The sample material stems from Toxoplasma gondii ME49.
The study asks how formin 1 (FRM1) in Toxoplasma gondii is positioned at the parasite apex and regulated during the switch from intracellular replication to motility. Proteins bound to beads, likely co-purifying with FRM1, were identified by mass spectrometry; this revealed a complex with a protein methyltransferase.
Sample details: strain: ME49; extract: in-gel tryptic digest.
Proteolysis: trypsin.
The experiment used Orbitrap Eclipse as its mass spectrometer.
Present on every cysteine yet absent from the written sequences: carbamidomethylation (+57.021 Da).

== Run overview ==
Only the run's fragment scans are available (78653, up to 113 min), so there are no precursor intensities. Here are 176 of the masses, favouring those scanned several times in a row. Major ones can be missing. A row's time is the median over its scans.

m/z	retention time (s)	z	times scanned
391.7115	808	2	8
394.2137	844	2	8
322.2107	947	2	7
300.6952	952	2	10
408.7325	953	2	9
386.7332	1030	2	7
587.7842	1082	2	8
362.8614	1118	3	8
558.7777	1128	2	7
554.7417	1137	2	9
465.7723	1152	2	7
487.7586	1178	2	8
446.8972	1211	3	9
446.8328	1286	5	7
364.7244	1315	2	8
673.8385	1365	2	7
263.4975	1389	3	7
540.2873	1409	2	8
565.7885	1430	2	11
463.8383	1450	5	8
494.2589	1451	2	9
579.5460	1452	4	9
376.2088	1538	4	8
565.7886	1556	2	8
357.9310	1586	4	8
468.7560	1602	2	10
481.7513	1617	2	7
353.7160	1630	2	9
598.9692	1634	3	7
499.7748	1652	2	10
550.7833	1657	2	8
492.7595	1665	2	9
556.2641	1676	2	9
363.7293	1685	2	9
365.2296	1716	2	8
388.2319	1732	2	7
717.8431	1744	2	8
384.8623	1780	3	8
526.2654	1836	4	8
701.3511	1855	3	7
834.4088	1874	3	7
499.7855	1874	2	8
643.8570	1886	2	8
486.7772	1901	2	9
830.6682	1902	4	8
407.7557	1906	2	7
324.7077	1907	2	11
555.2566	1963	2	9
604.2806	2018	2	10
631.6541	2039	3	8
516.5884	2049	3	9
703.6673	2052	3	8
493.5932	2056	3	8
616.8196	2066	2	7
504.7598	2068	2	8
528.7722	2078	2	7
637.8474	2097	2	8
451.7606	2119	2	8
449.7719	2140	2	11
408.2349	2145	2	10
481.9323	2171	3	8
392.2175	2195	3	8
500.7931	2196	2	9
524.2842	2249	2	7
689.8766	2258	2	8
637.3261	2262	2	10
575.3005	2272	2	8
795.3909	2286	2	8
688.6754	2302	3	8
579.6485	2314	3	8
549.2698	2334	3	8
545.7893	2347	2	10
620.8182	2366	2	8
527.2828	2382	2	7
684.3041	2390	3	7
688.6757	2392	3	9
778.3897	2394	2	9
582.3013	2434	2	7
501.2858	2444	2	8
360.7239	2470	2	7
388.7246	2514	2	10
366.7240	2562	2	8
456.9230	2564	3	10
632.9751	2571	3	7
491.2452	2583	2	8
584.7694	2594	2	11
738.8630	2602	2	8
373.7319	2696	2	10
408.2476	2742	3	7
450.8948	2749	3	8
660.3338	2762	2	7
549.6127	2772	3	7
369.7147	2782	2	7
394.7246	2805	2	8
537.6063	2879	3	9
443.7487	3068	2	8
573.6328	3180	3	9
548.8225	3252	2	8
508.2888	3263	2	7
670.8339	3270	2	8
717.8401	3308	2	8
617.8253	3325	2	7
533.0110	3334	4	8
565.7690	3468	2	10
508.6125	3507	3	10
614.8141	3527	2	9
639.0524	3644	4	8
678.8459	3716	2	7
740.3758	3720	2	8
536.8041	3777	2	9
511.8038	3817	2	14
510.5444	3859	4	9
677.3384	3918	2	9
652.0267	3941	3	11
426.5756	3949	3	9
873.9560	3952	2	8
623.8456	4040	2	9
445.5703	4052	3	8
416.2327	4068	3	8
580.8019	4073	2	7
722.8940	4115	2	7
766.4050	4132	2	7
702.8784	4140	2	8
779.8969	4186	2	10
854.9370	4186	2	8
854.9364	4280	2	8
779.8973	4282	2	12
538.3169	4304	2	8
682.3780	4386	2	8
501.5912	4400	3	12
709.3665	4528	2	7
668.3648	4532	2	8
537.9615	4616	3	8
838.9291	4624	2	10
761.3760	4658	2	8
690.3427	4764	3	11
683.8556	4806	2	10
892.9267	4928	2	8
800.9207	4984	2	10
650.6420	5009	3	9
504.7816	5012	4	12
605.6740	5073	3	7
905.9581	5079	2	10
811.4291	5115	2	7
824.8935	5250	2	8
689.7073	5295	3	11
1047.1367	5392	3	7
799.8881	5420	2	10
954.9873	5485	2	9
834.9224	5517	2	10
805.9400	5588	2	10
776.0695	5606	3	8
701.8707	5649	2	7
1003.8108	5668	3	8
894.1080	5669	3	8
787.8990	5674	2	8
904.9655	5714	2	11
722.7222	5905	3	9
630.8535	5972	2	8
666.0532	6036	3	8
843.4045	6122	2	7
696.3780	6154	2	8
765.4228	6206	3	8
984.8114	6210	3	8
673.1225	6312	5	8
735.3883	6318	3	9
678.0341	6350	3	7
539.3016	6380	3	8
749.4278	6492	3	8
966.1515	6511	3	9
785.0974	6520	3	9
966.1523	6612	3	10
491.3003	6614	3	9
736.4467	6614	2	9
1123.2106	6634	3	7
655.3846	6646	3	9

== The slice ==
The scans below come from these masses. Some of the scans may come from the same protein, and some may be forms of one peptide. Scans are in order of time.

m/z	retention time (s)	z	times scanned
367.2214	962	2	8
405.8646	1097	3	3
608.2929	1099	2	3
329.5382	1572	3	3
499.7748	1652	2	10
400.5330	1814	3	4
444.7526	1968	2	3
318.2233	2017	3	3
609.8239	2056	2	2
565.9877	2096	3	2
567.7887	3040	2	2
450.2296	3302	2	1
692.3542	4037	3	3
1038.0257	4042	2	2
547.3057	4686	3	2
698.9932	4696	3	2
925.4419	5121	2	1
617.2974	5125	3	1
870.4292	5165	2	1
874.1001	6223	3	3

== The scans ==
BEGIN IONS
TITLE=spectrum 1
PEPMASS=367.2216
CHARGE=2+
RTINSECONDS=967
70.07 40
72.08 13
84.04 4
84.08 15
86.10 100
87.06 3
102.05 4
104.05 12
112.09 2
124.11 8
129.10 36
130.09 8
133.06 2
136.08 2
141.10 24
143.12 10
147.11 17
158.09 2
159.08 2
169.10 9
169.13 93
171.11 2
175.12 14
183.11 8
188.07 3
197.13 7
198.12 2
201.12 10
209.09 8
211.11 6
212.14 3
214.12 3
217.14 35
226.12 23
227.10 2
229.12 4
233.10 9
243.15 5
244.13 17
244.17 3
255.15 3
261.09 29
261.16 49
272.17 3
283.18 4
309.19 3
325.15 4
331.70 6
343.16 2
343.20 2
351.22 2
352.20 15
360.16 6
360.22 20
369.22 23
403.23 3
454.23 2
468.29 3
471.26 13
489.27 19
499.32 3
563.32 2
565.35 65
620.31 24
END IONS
Labelled peaks: 70.07 is immonium P, 72.08 is immonium V, 112.09 is immonium R-NH3, 141.10 is a2, 158.09 is y1-NH3, 169.10 is b2, 175.12 is y1, 255.15 is y2-NH3, 272.17 is y2, 283.18 is y5²⁺, 331.70 is y6²⁺, 351.22 is y3-H2O, 352.20 is y3-NH3, 369.22 is y3, 468.29 is y4, 565.35 is y5
Leading candidate: APPVPPR
ID confidence: 0.99
Could also be: n/a

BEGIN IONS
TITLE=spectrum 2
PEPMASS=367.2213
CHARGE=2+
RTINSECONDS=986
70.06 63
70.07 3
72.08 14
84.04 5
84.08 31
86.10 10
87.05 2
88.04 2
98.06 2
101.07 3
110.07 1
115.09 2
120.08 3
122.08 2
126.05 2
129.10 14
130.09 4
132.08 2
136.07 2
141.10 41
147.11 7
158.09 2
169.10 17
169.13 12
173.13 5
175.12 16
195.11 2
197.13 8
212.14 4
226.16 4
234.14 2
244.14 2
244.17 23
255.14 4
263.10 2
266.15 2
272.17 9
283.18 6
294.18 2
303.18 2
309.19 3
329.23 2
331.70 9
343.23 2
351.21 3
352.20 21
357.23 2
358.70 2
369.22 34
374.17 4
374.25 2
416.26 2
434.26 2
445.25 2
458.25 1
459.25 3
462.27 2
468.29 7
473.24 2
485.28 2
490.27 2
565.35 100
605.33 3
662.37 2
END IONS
Same precursor as scan 1 and at about the same time. Shared peaks include scan 1's b2, y1, y2, y3, y4, y5, y5²⁺ and y6²⁺.
Labelled peaks: 70.06 is immonium P, 72.08 is immonium V, 141.10 is a2, 158.09 is y1-NH3, 169.10 is b2, 169.13 is int(PV-CO), 175.12 is y1, 195.11 is int(PP), 197.13 is int(PV), 255.14 is y2-NH3, 266.15 is b3, 272.17 is y2, 283.18 is y5²⁺, 294.18 is int(PPV), 331.70 is y6²⁺, 351.21 is y3-H2O, 352.20 is y3-NH3, 369.22 is y3, 462.27 is b5, 468.29 is y4, 565.35 is y5
Leading candidate: APPVPPR
ID confidence: 0.99
Could also be: n/a

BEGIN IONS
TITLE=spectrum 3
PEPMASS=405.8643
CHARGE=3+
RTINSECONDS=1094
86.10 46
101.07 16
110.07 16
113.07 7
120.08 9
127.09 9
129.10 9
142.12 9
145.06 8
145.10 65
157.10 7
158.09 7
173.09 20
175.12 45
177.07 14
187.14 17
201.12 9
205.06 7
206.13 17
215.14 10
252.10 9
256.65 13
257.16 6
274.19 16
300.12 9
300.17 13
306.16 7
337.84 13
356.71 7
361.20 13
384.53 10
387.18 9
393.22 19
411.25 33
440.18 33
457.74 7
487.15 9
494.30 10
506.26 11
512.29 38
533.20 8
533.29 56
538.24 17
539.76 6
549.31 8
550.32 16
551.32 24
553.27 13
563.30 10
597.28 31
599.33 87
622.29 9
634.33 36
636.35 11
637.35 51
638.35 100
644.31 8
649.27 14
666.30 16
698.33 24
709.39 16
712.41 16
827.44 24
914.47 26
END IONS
Labelled peaks: 86.10 is immonium L/I, 110.07 is immonium H, 158.09 is y1-NH3, 175.12 is y1, 177.07 is a2, 205.06 is b2, 206.13 is y3²⁺, 256.65 is y4²⁺, 257.16 is y2-NH3, 274.19 is y2, 300.12 is int(PSD), 300.17 is y5²⁺, 337.84 is y9³⁺, 356.71 is y6²⁺, 384.53 is prec-CH4SO³⁺, 411.25 is y3, 440.18 is b5-CH4SO, 457.74 is y8²⁺, 506.26 is y9²⁺, 512.29 is y4, 599.33 is y5, 712.41 is y6, 827.44 is y7, 914.47 is y8
Leading candidate: M(ox)GPSDISTHVR
ID confidence: 0.99
Could also be: n/a

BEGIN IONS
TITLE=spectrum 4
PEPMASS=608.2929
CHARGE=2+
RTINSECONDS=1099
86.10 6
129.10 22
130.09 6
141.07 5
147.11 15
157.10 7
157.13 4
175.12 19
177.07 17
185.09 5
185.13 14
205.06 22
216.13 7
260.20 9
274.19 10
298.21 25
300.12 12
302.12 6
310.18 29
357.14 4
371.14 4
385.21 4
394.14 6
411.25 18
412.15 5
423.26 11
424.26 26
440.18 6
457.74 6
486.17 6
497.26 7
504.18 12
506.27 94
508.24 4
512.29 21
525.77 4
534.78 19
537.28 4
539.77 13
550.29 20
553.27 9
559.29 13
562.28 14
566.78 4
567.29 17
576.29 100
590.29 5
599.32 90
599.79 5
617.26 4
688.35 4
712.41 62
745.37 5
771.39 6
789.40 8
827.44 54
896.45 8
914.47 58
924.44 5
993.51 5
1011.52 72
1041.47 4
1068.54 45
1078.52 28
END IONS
The same neutral mass as scan 3, in a different charge state and at about the same time. Shared peaks include scan 3's y3, y4, y5, y6, y7, y8, y8²⁺ and y9²⁺.
Labelled peaks: 86.10 is immonium L/I, 141.07 is b2-CH4SO, 157.10 is int(PS-CO), 175.12 is y1, 177.07 is a2, 185.09 is int(PS), 205.06 is b2, 274.19 is y2, 300.12 is int(PSD), 302.12 is b3, 357.14 is int(GPSD), 371.14 is b4-H2O, 411.25 is y3, 440.18 is b5-CH4SO, 457.74 is y8²⁺, 486.17 is b5-H2O, 497.26 is y9-H2O²⁺, 504.18 is b5, 506.27 is y9²⁺, 512.29 is y4, 525.77 is y10-H2O²⁺, 534.78 is y10²⁺, 553.27 is b6-CH4SO, 576.29 is prec-CH4SO²⁺, 599.32 is y5, 617.26 is b6, 712.41 is y6, 827.44 is y7, 896.45 is y8-H2O, 914.47 is y8, 993.51 is y9-H2O, 1011.52 is y9, 1041.47 is b10, 1068.54 is y10
Leading candidate: M(ox)GPSDISTHVR
ID confidence: 0.99
Could also be: n/a

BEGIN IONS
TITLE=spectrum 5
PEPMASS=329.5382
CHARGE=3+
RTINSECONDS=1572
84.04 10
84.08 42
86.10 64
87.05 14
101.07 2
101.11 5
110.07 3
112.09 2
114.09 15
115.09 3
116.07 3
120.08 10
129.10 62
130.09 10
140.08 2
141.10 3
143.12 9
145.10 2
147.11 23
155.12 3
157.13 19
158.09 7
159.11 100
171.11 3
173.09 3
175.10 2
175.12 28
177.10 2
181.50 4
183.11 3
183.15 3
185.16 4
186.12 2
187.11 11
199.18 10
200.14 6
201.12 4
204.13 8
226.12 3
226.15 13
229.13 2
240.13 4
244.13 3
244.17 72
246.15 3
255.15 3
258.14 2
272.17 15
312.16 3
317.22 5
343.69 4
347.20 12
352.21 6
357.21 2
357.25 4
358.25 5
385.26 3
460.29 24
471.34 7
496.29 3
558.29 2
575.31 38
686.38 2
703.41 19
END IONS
Labelled peaks: 84.08 is immonium K-NH3, 86.10 is immonium L/I, 101.11 is immonium K, 112.09 is immonium R-NH3, 143.12 is a2, 158.09 is y1-NH3, 171.11 is b2, 175.12 is y1, 229.13 is y2-NH3, 246.15 is y2, 343.69 is y6-NH3²⁺, 347.20 is y3, 352.21 is y6²⁺, 460.29 is y4, 558.29 is y5-NH3, 575.31 is y5, 686.38 is y6-NH3, 703.41 is y6
Leading candidate: VAIKDITAR
ID confidence: 0.99
Could also be: n/a

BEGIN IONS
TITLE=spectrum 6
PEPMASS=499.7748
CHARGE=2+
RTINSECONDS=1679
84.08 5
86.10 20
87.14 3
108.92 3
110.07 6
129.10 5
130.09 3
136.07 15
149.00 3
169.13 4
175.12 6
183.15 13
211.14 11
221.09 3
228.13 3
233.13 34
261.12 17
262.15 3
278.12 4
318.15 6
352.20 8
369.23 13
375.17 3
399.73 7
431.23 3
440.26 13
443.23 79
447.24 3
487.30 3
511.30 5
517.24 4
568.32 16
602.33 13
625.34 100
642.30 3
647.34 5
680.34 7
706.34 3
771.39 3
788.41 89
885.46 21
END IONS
Labelled peaks: 86.10 is immonium L/I, 136.07 is immonium Y, 175.12 is y1, 183.15 is a2, 211.14 is b2, 221.09 is int(YG), 233.13 is int(PY-CO), 261.12 is int(PY), 318.15 is int(PYG), 352.20 is y3-NH3, 369.23 is y3, 375.17 is int(PYGG), 431.23 is b4, 440.26 is y4, 443.23 is y9²⁺, 511.30 is y5, 517.24 is int(PYGGAA), 568.32 is y6, 625.34 is y7, 788.41 is y8, 885.46 is y9
Leading candidate: IPYGGAAPPR
ID confidence: 0.99
Could also be: n/a

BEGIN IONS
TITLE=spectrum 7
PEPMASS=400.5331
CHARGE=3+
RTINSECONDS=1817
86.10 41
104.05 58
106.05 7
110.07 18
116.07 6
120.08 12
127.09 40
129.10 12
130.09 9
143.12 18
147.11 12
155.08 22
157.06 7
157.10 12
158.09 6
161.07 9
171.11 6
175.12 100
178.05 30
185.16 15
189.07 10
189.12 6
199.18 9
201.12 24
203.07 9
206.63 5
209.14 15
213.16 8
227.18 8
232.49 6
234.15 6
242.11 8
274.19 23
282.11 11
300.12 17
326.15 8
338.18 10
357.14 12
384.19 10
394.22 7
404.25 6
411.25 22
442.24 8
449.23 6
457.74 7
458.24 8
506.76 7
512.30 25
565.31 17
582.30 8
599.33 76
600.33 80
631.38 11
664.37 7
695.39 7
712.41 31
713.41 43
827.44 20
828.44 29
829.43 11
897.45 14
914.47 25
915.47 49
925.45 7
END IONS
Against scan 3, this peptide measures about 15.99 Da lighter. Shared peaks include scan 3's y2, y3, y4, y5, y6, y7, y8 and y8²⁺. Moved by the same mass: that scan's b2 to 189.07.
Labelled peaks: 86.10 is immonium L/I, 104.05 is immonium M, 110.07 is immonium H, 127.09 is int(GP-CO), 155.08 is int(GP), 158.09 is y1-NH3, 161.07 is a2, 175.12 is y1, 189.07 is b2, 201.12 is int(IS), 203.07 is int(SD), 242.11 is int(GPS), 274.19 is y2, 282.11 is int(PSD-H2O), 300.12 is int(PSD), 326.15 is int(STH), 338.18 is int(THV), 357.14 is int(GPSD), 394.22 is y3-NH3, 411.25 is y3, 457.74 is y8²⁺, 458.24 is y8²⁺ 13C, 512.30 is y4, 582.30 is y5-NH3, 599.33 is y5, 712.41 is y6, 827.44 is y7, 914.47 is y8
Leading candidate: MGPSDISTHVR
ID confidence: 0.99
Could also be: n/a

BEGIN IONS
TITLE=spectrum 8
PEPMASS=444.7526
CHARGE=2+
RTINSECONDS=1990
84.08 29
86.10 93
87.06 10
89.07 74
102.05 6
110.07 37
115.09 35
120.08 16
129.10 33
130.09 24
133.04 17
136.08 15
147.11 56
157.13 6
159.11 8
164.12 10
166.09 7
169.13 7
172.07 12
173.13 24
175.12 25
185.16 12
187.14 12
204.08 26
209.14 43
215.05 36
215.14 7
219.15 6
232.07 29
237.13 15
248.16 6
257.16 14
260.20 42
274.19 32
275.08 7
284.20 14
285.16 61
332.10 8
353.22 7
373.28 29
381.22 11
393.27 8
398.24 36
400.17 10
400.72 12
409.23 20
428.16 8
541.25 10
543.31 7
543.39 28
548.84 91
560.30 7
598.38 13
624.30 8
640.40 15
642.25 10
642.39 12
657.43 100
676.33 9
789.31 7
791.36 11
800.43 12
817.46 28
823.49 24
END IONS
Labelled peaks: 84.08 is immonium K-NH3, 86.10 is immonium L/I, 87.06 is immonium N, 129.10 is y1-H2O, 130.09 is y1-NH3, 133.04 is immonium C(cam), 147.11 is y1, 204.08 is a2, 232.07 is b2, 260.20 is y2, 284.20 is int(GLL), 285.16 is int(NGL), 332.10 is int(CNG), 373.28 is y3, 398.24 is int(NGLL), 400.72 is y7-NH3²⁺, 409.23 is y7²⁺, 543.39 is y5, 640.40 is y6-NH3, 657.43 is y6, 800.43 is y7-NH3, 817.46 is y7
Leading candidate: ACNGLLLK
ID confidence: 0.99
Could also be: n/a

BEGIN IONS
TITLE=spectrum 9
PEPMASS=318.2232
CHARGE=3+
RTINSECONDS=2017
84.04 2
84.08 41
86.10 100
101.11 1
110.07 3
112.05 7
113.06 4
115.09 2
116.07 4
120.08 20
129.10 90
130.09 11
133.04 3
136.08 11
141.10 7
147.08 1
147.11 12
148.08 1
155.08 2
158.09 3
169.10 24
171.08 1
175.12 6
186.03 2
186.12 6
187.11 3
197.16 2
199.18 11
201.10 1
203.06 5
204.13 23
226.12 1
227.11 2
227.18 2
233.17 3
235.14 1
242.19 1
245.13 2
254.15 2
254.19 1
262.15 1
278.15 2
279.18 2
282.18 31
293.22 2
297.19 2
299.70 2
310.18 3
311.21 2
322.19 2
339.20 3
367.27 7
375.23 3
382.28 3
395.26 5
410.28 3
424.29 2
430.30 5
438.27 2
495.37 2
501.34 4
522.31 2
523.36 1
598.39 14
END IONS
Labelled peaks: 84.08 is immonium K-NH3, 86.10 is immonium L/I, 101.11 is immonium K, 129.10 is y1-H2O, 130.09 is y1-NH3, 147.11 is y1, 186.12 is y2-H2O, 187.11 is y2-NH3, 199.18 is a2, 204.13 is y2, 227.18 is b2, 282.18 is int(PAL), 297.19 is int(KPA), 299.70 is y6²⁺, 395.26 is b8-NH3²⁺, 410.28 is int(IKPA), 430.30 is y4, 495.37 is a5, 501.34 is y5, 523.36 is b5, 598.39 is y6
Leading candidate: IIKPALIGK
ID confidence: 0.99
Could also be: n/a

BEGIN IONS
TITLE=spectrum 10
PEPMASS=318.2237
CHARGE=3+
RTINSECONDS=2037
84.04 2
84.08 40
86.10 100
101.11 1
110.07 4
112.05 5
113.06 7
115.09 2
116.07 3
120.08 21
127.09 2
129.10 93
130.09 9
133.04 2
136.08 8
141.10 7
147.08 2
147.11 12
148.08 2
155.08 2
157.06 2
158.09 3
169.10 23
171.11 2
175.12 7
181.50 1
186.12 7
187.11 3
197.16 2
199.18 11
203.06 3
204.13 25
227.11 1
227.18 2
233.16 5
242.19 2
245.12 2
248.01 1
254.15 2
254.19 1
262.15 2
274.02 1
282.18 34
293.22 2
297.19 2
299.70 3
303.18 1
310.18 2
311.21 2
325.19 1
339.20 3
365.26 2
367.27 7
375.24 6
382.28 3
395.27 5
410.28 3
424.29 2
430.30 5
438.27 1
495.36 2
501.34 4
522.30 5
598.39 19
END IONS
The same precursor as scan 9 and at about the same time. Shared peaks include that scan's b2, y1, y2, y4, y5, y6 and y6²⁺.
Labelled peaks: 84.08 is immonium K-NH3, 86.10 is immonium L/I, 101.11 is immonium K, 129.10 is y1-H2O, 130.09 is y1-NH3, 147.11 is y1, 186.12 is y2-H2O, 187.11 is y2-NH3, 199.18 is a2, 204.13 is y2, 227.18 is b2, 282.18 is int(PAL), 297.19 is int(KPA), 299.70 is y6²⁺, 395.27 is b8-NH3²⁺, 410.28 is int(IKPA), 430.30 is y4, 501.34 is y5, 598.39 is y6
Leading candidate: IIKPALIGK
ID confidence: 0.99
Could also be: n/a

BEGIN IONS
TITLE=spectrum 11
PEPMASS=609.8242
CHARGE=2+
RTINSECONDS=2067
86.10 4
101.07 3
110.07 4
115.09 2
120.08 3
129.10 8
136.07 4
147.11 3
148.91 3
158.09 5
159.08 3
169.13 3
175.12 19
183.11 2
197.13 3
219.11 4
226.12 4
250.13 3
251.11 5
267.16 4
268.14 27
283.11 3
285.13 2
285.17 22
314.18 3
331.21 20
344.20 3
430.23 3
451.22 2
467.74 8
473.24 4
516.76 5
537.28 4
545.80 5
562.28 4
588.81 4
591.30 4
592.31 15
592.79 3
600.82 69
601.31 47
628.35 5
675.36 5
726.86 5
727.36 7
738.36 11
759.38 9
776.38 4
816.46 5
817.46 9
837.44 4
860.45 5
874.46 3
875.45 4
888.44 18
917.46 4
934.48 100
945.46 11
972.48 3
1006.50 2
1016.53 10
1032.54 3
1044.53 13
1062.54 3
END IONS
Labelled peaks: 101.07 is a1, 120.08 is immonium F, 158.09 is y1-NH3, 169.13 is int(PV-CO), 175.12 is y1, 197.13 is int(PV), 267.16 is b2-H2O, 268.14 is b2-NH3, 285.17 is b2, 314.18 is y3-NH3, 331.21 is y3, 344.20 is int(PVF), 467.74 is y8²⁺, 473.24 is b8²⁺, 537.28 is y9-NH3²⁺, 545.80 is y9²⁺, 591.30 is y5, 600.82 is prec-H2O²⁺, 601.31 is prec-NH3²⁺, 628.35 is b5, 738.36 is y6, 837.44 is y7, 860.45 is a7, 888.44 is b7, 917.46 is y8-NH3, 934.48 is y8, 945.46 is b8, 1016.53 is a9, 1044.53 is b9
Leading candidate: QRPVFMEGVR
ID confidence: 0.99
Could also be: n/a

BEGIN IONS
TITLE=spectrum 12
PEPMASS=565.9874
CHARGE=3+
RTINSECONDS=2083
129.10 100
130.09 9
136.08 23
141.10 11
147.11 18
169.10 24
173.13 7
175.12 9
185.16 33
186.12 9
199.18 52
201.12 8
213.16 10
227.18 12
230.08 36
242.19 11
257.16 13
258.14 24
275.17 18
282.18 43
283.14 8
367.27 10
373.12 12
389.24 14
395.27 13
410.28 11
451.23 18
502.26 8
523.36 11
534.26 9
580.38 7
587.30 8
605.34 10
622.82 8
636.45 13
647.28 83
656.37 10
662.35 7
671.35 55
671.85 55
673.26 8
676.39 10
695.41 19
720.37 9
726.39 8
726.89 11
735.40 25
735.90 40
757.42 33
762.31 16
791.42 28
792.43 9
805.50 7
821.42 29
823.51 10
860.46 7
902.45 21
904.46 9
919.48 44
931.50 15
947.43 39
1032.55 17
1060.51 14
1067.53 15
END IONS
Relative to scan 10, this peptide measures about 743.29 Da heavier. Recurring here: that scan's b2 and y1. Shifted by that mass, divided by the ion's charge: scan 10's y2 to 947.43 (y8 here), y6²⁺ to 671.35 (y12²⁺ here).
Labelled peaks: 129.10 is y1-H2O, 130.09 is y1-NH3, 147.11 is y1, 199.18 is a2, 227.18 is b2, 257.16 is y2-H2O, 258.14 is y2-NH3, 275.17 is y2, 282.18 is int(PAL), 373.12 is int(DPC), 395.27 is b8-NH3²⁺, 410.28 is int(IKPA), 523.36 is b5, 580.38 is int(PALIGK), 587.30 is y10²⁺, 622.82 is y11²⁺, 636.45 is b6, 647.28 is y5, 671.35 is y12²⁺, 671.85 is y12²⁺ 13C, 726.39 is y13-H2O²⁺, 726.89 is y13-H2O²⁺ 13C, 735.40 is y13²⁺, 735.90 is y13²⁺ 13C, 762.31 is y6, 947.43 is y8, 1060.51 is y9
Leading candidate: IIKPALIGKDPCDQK
ID confidence: 0.99
Could also be: n/a

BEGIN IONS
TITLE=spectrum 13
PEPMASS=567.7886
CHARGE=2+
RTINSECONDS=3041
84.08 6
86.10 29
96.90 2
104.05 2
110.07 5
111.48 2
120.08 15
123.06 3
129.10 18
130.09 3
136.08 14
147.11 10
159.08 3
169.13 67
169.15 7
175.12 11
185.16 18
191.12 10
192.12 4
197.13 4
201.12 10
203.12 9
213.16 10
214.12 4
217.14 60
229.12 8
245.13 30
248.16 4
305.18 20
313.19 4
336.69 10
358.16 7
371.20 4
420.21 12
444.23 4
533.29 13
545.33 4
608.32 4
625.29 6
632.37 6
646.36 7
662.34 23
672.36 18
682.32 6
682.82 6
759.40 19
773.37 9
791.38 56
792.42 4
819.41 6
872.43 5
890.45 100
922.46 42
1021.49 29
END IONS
Labelled peaks: 84.08 is immonium K-NH3, 86.10 is immonium L/I, 104.05 is immonium M, 129.10 is y1-H2O, 130.09 is y1-NH3, 147.11 is y1, 159.08 is int(GT), 201.12 is int(VE-CO), 217.14 is a2, 229.12 is int(VE), 245.13 is b2, 248.16 is y2, 305.18 is y3, 358.16 is int(VEE), 420.21 is y4, 533.29 is y5, 662.34 is y6, 773.37 is y7-H2O, 791.38 is y7, 872.43 is y8-H2O, 890.45 is y8, 1021.49 is y9
Leading candidate: LMVEELDGTK
ID confidence: 0.99
Could also be: n/a

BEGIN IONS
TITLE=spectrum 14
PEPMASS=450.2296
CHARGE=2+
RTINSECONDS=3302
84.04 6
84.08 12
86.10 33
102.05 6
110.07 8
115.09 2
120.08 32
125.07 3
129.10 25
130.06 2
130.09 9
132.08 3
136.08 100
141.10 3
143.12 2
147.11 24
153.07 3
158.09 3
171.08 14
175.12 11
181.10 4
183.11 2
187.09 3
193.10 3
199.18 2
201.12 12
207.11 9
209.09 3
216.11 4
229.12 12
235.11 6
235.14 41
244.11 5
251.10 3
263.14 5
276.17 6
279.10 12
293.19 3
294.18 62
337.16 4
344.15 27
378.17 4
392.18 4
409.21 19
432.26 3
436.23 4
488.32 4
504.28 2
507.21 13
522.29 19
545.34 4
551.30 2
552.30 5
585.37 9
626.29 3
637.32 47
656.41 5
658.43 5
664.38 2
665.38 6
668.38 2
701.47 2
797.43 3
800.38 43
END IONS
Labelled peaks: 84.08 is immonium K-NH3, 86.10 is immonium L/I, 120.08 is immonium F, 129.10 is y1-H2O, 130.09 is y1-NH3, 136.08 is immonium Y, 147.11 is y1, 201.12 is int(DL-CO), 229.12 is int(DL), 235.14 is a2, 251.10 is int(YD-CO), 263.14 is b2, 276.17 is y2-H2O, 279.10 is int(YD), 294.18 is y2, 344.15 is int(DLD), 378.17 is b3, 392.18 is y3-NH3, 409.21 is y3, 504.28 is y4-H2O, 507.21 is int(YDLD), 522.29 is y4, 637.32 is y5, 800.38 is y6
Leading candidate: VYDLDFK
ID confidence: 0.99
Could also be: n/a

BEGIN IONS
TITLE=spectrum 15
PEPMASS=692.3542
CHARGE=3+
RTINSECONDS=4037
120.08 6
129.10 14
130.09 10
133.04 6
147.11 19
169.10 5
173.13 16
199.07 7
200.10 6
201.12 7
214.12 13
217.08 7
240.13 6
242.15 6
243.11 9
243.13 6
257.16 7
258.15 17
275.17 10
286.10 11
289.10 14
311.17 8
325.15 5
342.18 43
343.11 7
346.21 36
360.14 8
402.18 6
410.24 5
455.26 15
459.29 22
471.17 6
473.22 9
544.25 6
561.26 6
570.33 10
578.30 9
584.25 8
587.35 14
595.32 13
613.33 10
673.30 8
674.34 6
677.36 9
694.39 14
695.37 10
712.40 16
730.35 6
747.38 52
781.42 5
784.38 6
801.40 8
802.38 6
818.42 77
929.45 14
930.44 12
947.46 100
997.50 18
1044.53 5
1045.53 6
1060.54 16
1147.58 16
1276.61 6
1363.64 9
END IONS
Labelled peaks: 129.10 is y1-H2O, 130.09 is y1-NH3, 133.04 is immonium C(cam), 147.11 is y1, 173.13 is int(TV-CO), 199.07 is int(SE-H2O), 200.10 is int(AQ), 201.12 is int(TV), 214.12 is b2, 217.08 is int(SE), 242.15 is int(QI), 243.11 is int(NQ), 243.13 is int(IE), 257.16 is y2-H2O, 258.15 is y2-NH3, 275.17 is y2, 289.10 is int(CQ), 325.15 is b3-NH3, 342.18 is b3, 346.21 is y3, 360.14 is int(ACQ), 402.18 is int(CQL), 455.26 is b4, 459.29 is y4, 473.22 is int(ACQL), 570.33 is y5-NH3, 587.35 is y5, 595.32 is b6-H2O, 613.33 is b6, 694.39 is b7-H2O, 695.37 is b7-NH3, 712.40 is b7, 730.35 is y6-NH3, 747.38 is y6, 781.42 is b8-H2O, 801.40 is y7-NH3, 802.38 is y15-NH3²⁺, 818.42 is y7, 929.45 is y8-H2O, 930.44 is y8-NH3, 947.46 is y8, 997.50 is b10-H2O, 1060.54 is y9, 1147.58 is y10, 1276.61 is y11, 1363.64 is y12
Leading candidate: VNQIGTVSESIEACQLAQK
ID confidence: 0.99
Could also be: n/a

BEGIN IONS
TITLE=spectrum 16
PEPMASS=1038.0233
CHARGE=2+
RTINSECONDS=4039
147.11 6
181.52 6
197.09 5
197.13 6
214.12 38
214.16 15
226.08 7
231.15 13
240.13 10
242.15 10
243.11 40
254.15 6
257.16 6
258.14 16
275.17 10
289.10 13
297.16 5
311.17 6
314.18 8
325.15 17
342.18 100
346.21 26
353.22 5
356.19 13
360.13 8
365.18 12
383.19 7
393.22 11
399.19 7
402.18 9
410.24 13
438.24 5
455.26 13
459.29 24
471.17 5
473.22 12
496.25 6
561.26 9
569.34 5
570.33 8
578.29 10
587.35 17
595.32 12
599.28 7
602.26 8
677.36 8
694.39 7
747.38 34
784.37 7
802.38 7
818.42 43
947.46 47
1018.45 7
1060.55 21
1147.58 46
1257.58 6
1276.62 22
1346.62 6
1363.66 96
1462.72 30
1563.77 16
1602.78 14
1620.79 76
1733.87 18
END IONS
Same neutral mass as scan 15, at another charge and at about the same time. The peaks in common include that scan's y5, y6, y7, y8, y9, y10, y11 and y12.
Labelled peaks: 147.11 is y1, 197.09 is b2-NH3, 214.12 is b2, 214.16 is int(QI-CO), 242.15 is int(QI), 243.11 is int(NQ), 257.16 is y2-H2O, 258.14 is y2-NH3, 275.17 is y2, 289.10 is int(CQ), 314.18 is a3, 325.15 is b3-NH3, 342.18 is b3, 346.21 is y3, 356.19 is int(NQI), 360.13 is int(ACQ), 402.18 is int(CQL), 438.24 is b4-NH3, 455.26 is b4, 459.29 is y4, 473.22 is int(ACQL), 570.33 is y5-NH3, 587.35 is y5, 595.32 is b6-H2O, 694.39 is b7-H2O, 747.38 is y6, 802.38 is y15-NH3²⁺, 818.42 is y7, 947.46 is y8, 1060.55 is y9, 1147.58 is y10, 1276.62 is y11, 1346.62 is y12-NH3, 1363.66 is y12, 1462.72 is y13, 1563.77 is y14, 1602.78 is y15-H2O, 1620.79 is y15, 1733.87 is y16
Leading candidate: VNQIGTVSESIEACQLAQK
ID confidence: 0.99
Could also be: n/a

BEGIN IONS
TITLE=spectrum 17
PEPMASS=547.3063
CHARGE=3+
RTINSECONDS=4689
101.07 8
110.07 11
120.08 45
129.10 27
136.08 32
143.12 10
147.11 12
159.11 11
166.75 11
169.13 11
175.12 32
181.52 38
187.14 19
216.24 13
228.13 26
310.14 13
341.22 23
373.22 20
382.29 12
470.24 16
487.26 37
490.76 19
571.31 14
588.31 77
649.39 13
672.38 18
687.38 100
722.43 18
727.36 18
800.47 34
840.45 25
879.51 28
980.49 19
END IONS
Labelled peaks: 101.07 is immonium Q, 175.12 is y1, 228.13 is b2, 341.22 is b3, 373.22 is y3, 470.24 is y4-NH3, 487.26 is y4, 588.31 is y5, 687.38 is y6, 727.36 is b7, 800.47 is y7, 840.45 is b8
Leading candidate: VQIVGDDLLVTNPTR
ID confidence: 0.99
Could also be: n/a

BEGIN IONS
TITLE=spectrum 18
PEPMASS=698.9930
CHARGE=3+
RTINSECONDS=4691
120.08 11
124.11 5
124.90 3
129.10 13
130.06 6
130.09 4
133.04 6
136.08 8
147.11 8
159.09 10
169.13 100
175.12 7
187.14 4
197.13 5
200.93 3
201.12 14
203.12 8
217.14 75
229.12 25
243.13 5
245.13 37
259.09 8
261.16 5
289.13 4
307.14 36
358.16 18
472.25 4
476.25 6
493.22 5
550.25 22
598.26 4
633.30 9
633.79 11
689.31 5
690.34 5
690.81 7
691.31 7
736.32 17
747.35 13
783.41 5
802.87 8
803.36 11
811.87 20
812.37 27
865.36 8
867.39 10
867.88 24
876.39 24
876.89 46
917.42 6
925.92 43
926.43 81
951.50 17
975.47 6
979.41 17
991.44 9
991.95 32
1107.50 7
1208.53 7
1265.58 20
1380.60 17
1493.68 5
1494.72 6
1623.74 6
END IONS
Compared with scan 13, the neutral mass is about 960.39 Da heavier. The peaks in common include scan 13's b2 and y1. Moved by the same mass: scan 13's y3 to 1265.58 (y10 here), y4 to 1380.60 (y11 here), y5 to 1493.68 (y12 here).
Labelled peaks: 129.10 is y1-H2O, 130.09 is y1-NH3, 133.04 is immonium C(cam), 147.11 is y1, 159.09 is immonium W, 201.12 is int(VE-CO), 217.14 is a2, 229.12 is int(VE), 243.13 is int(EL), 245.13 is b2, 259.09 is int(EE), 289.13 is y2-H2O, 307.14 is y2, 358.16 is int(VEE), 493.22 is y3, 550.25 is y4, 633.30 is y10²⁺, 633.79 is y10²⁺ 13C, 690.81 is y11²⁺, 691.31 is y11²⁺ 13C, 736.32 is y5, 747.35 is y12²⁺, 802.87 is y13-H2O²⁺, 803.36 is y13-NH3²⁺, 811.87 is y13²⁺, 812.37 is y13²⁺ 13C, 865.36 is y6, 867.39 is y14-H2O²⁺, 867.88 is y14-NH3²⁺, 876.39 is y14²⁺, 876.89 is y14²⁺ 13C, 917.42 is y15-NH3²⁺, 925.92 is y15²⁺, 926.43 is y15²⁺ 13C, 979.41 is y7, 991.44 is y16²⁺, 1107.50 is y8, 1265.58 is y10, 1380.60 is y11, 1493.68 is y12
Leading candidate: LMVEELDGTKNEWGWCK
ID confidence: 0.99
Could also be: n/a

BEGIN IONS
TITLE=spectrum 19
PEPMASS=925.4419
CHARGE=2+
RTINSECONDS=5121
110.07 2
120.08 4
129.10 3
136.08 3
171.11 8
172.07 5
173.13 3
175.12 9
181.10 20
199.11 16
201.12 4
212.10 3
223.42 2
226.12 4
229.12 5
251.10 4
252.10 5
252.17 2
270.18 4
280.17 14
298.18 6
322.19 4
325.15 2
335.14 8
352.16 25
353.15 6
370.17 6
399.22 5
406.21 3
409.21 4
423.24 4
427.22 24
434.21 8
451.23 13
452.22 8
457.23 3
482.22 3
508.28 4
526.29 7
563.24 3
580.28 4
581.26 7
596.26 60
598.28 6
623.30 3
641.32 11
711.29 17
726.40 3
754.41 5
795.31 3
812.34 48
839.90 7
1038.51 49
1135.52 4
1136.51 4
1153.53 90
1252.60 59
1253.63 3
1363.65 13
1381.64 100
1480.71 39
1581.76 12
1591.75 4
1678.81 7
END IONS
Labelled peaks: 120.08 is immonium F, 171.11 is int(PT-CO), 172.07 is b2, 173.13 is int(TV-CO), 175.12 is y1, 181.10 is int(PT-H2O), 199.11 is int(PT), 201.12 is int(TV), 212.10 is int(NP), 229.12 is int(VE), 252.10 is b3-NH3, 280.17 is int(PTV-H2O), 298.18 is int(PTV), 322.19 is y2, 352.16 is b4-H2O, 353.15 is b4-NH3, 370.17 is b4, 427.22 is int(PTVE), 451.23 is b5-H2O, 452.22 is b5-NH3, 457.23 is int(EVDL), 482.22 is y3, 526.29 is int(PTVEV), 580.28 is b6-H2O, 581.26 is b6-NH3, 596.26 is y5, 598.28 is b6, 641.32 is int(PTVEVD), 711.29 is y6, 795.31 is y7-NH3, 812.34 is y7, 1038.51 is y9, 1135.52 is y10-H2O, 1136.51 is y10-NH3, 1153.53 is y10, 1252.60 is y11, 1363.65 is y12-H2O, 1381.64 is y12, 1480.71 is y13, 1581.76 is y14, 1678.81 is y15
Leading candidate: GNPTVEVDLLTDGGCFR
ID confidence: 0.99
Could also be: n/a

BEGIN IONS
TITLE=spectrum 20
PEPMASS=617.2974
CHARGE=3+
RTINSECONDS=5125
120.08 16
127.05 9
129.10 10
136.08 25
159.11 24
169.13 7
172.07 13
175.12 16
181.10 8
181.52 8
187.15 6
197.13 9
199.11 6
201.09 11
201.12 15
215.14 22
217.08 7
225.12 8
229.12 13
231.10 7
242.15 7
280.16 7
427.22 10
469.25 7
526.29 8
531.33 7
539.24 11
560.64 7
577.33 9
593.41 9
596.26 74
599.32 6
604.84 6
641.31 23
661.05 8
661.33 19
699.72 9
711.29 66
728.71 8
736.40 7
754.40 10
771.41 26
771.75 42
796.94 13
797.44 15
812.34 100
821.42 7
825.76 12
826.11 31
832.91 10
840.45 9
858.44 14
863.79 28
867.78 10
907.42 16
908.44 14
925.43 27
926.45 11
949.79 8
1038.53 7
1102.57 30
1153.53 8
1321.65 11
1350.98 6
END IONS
The same neutral mass as scan 19, at another charge and at about the same time. The peaks in common include that scan's b2, y1, y5, y6, y7 and y10.
Labelled peaks: 120.08 is immonium F, 172.07 is b2, 175.12 is y1, 427.22 is int(PTVE), 469.25 is b5, 526.29 is int(PTVEV), 539.24 is y4, 596.26 is y5, 641.31 is int(PTVEVD), 711.29 is y6, 812.34 is y7, 907.42 is y8-H2O, 908.44 is b9-NH3, 925.43 is y8, 1153.53 is y10
Leading candidate: GNPTVEVDLLTDGGCFR
ID confidence: 0.99
Could also be: n/a

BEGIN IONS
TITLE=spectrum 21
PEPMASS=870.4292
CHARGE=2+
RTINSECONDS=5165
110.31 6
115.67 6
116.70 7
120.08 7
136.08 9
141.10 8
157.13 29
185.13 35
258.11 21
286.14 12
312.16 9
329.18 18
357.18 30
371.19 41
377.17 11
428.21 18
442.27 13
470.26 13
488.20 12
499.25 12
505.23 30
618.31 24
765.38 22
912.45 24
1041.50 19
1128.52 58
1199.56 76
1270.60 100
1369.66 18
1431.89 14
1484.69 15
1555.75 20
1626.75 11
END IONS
Labelled peaks: 120.08 is immonium F, 157.13 is a2, 185.13 is b2, 258.11 is int(AAD), 286.14 is int(ADV), 329.18 is int(VAAS), 357.18 is int(LQD), 371.19 is b4, 377.17 is y3, 442.27 is a5, 470.26 is b5, 488.20 is y4-NH3, 505.23 is y4, 618.31 is y5, 765.38 is y6, 912.45 is y7, 1041.50 is y8, 1128.52 is y9, 1199.56 is y10, 1270.60 is y11, 1369.66 is y12, 1484.69 is y13, 1555.75 is y14, 1626.75 is y15
Leading candidate: IAADVAASEFFLQDDK
ID confidence: 0.99
Could also be: n/a

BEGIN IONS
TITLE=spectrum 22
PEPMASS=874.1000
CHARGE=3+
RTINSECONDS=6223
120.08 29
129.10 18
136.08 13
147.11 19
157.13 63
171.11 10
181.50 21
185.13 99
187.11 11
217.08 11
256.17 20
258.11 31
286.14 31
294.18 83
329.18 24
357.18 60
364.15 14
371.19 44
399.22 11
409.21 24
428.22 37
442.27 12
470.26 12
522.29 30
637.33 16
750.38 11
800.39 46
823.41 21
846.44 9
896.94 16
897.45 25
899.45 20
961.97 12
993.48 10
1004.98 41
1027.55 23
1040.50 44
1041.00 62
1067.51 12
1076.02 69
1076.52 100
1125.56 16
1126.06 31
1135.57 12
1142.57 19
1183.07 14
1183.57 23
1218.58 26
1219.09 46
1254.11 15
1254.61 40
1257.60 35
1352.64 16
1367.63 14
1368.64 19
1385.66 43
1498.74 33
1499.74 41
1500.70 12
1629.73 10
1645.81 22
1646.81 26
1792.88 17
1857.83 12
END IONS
Against scan 21, the neutral mass is about 880.43 Da heavier. Recurring here: scan 21's b2, b4 and b5. Shifted by that mass: scan 21's y3 to 1257.60 (y10 here), y4 to 1385.66 (y11 here), y5 to 1498.74 (y12 here), y6 to 1645.81 (y13 here), y7 to 1792.88 (y14 here).
Labelled peaks: 120.08 is immonium F, 129.10 is y1-H2O, 136.08 is immonium Y, 147.11 is y1, 157.13 is a2, 171.11 is int(VA), 185.13 is b2, 217.08 is int(SE), 256.17 is b3, 258.11 is int(AAD), 286.14 is int(ADV), 294.18 is y2, 329.18 is int(VAAS), 357.18 is int(LQD), 364.15 is int(SEF), 371.19 is b4, 409.21 is y3, 442.27 is a5, 470.26 is b5, 522.29 is y4, 800.39 is y6, 823.41 is y13²⁺, 896.94 is y14²⁺, 899.45 is y7, 1004.98 is y16²⁺, 1027.55 is y8, 1040.50 is y17²⁺, 1041.00 is b19-H2O²⁺, 1067.51 is y18-NH3²⁺, 1076.02 is y18²⁺, 1076.52 is y18²⁺ 13C, 1125.56 is y19²⁺, 1126.06 is y19²⁺ 13C, 1142.57 is y9, 1183.07 is y20²⁺, 1183.57 is y20²⁺ 13C, 1218.58 is y21²⁺, 1219.09 is y21²⁺ 13C, 1254.11 is y22²⁺, 1254.61 is y22²⁺ 13C, 1257.60 is y10, 1368.64 is y11-NH3, 1385.66 is y11, 1498.74 is y12, 1499.74 is y12 13C, 1645.81 is y13, 1646.81 is y13 13C, 1792.88 is y14
Leading candidate: IAADVAASEFFLQDDKVYDLDFK
ID confidence: 0.99
Could also be: n/a

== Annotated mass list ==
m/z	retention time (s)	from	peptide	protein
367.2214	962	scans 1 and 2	APPVPPR	p35 surface antigen (Q9GSE9)
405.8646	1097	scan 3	M(ox)GPSDISTHVR	p35 surface antigen (Q9GSE9)
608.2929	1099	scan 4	M(ox)GPSDISTHVR	p35 surface antigen (Q9GSE9)
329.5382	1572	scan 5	VAIKDITAR	ENO2
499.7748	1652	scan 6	IPYGGAAPPR	p35 surface antigen (Q9GSE9)
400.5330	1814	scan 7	MGPSDISTHVR	p35 surface antigen (Q9GSE9)
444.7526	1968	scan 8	ACNGLLLK	ENO2
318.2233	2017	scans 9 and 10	IIKPALIGK	ENO2
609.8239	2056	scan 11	QRPVFMEGVR	p35 surface antigen (Q9GSE9)
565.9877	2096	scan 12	IIKPALIGKDPCDQK	ENO2
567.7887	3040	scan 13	LMVEELDGTK	ENO2
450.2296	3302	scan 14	VYDLDFK	ENO2
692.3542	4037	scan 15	VNQIGTVSESIEACQLAQK	ENO2
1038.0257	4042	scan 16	VNQIGTVSESIEACQLAQK	ENO2
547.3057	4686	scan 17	VQIVGDDLLVTNPTR	ENO2
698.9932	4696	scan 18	LMVEELDGTKNEWGWCK	ENO2
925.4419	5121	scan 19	GNPTVEVDLLTDGGCFR	ENO2
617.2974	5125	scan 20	GNPTVEVDLLTDGGCFR	ENO2
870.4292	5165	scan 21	IAADVAASEFFLQDDK	ENO2
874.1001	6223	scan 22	IAADVAASEFFLQDDKVYDLDFK	ENO2

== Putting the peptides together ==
- Scans 1, 2, 3, 4, 6, 7 and 11: 4 peptides of p35 surface antigen (Q9GSE9). These scans cover residues 178-205 and 243-252 of its 378 residues.
- Scans 5, 8, 9, 10, 12, 13, 14, 15, 16, 17, 18, 19, 20, 21 and 22: 12 peptides of Enolase 2 (ENO2, Q9BPL7). These scans cover residues 2-10, 17-33, 73-87, 92-108, 249-271, 325-339 and 348-374 of its 444 residues.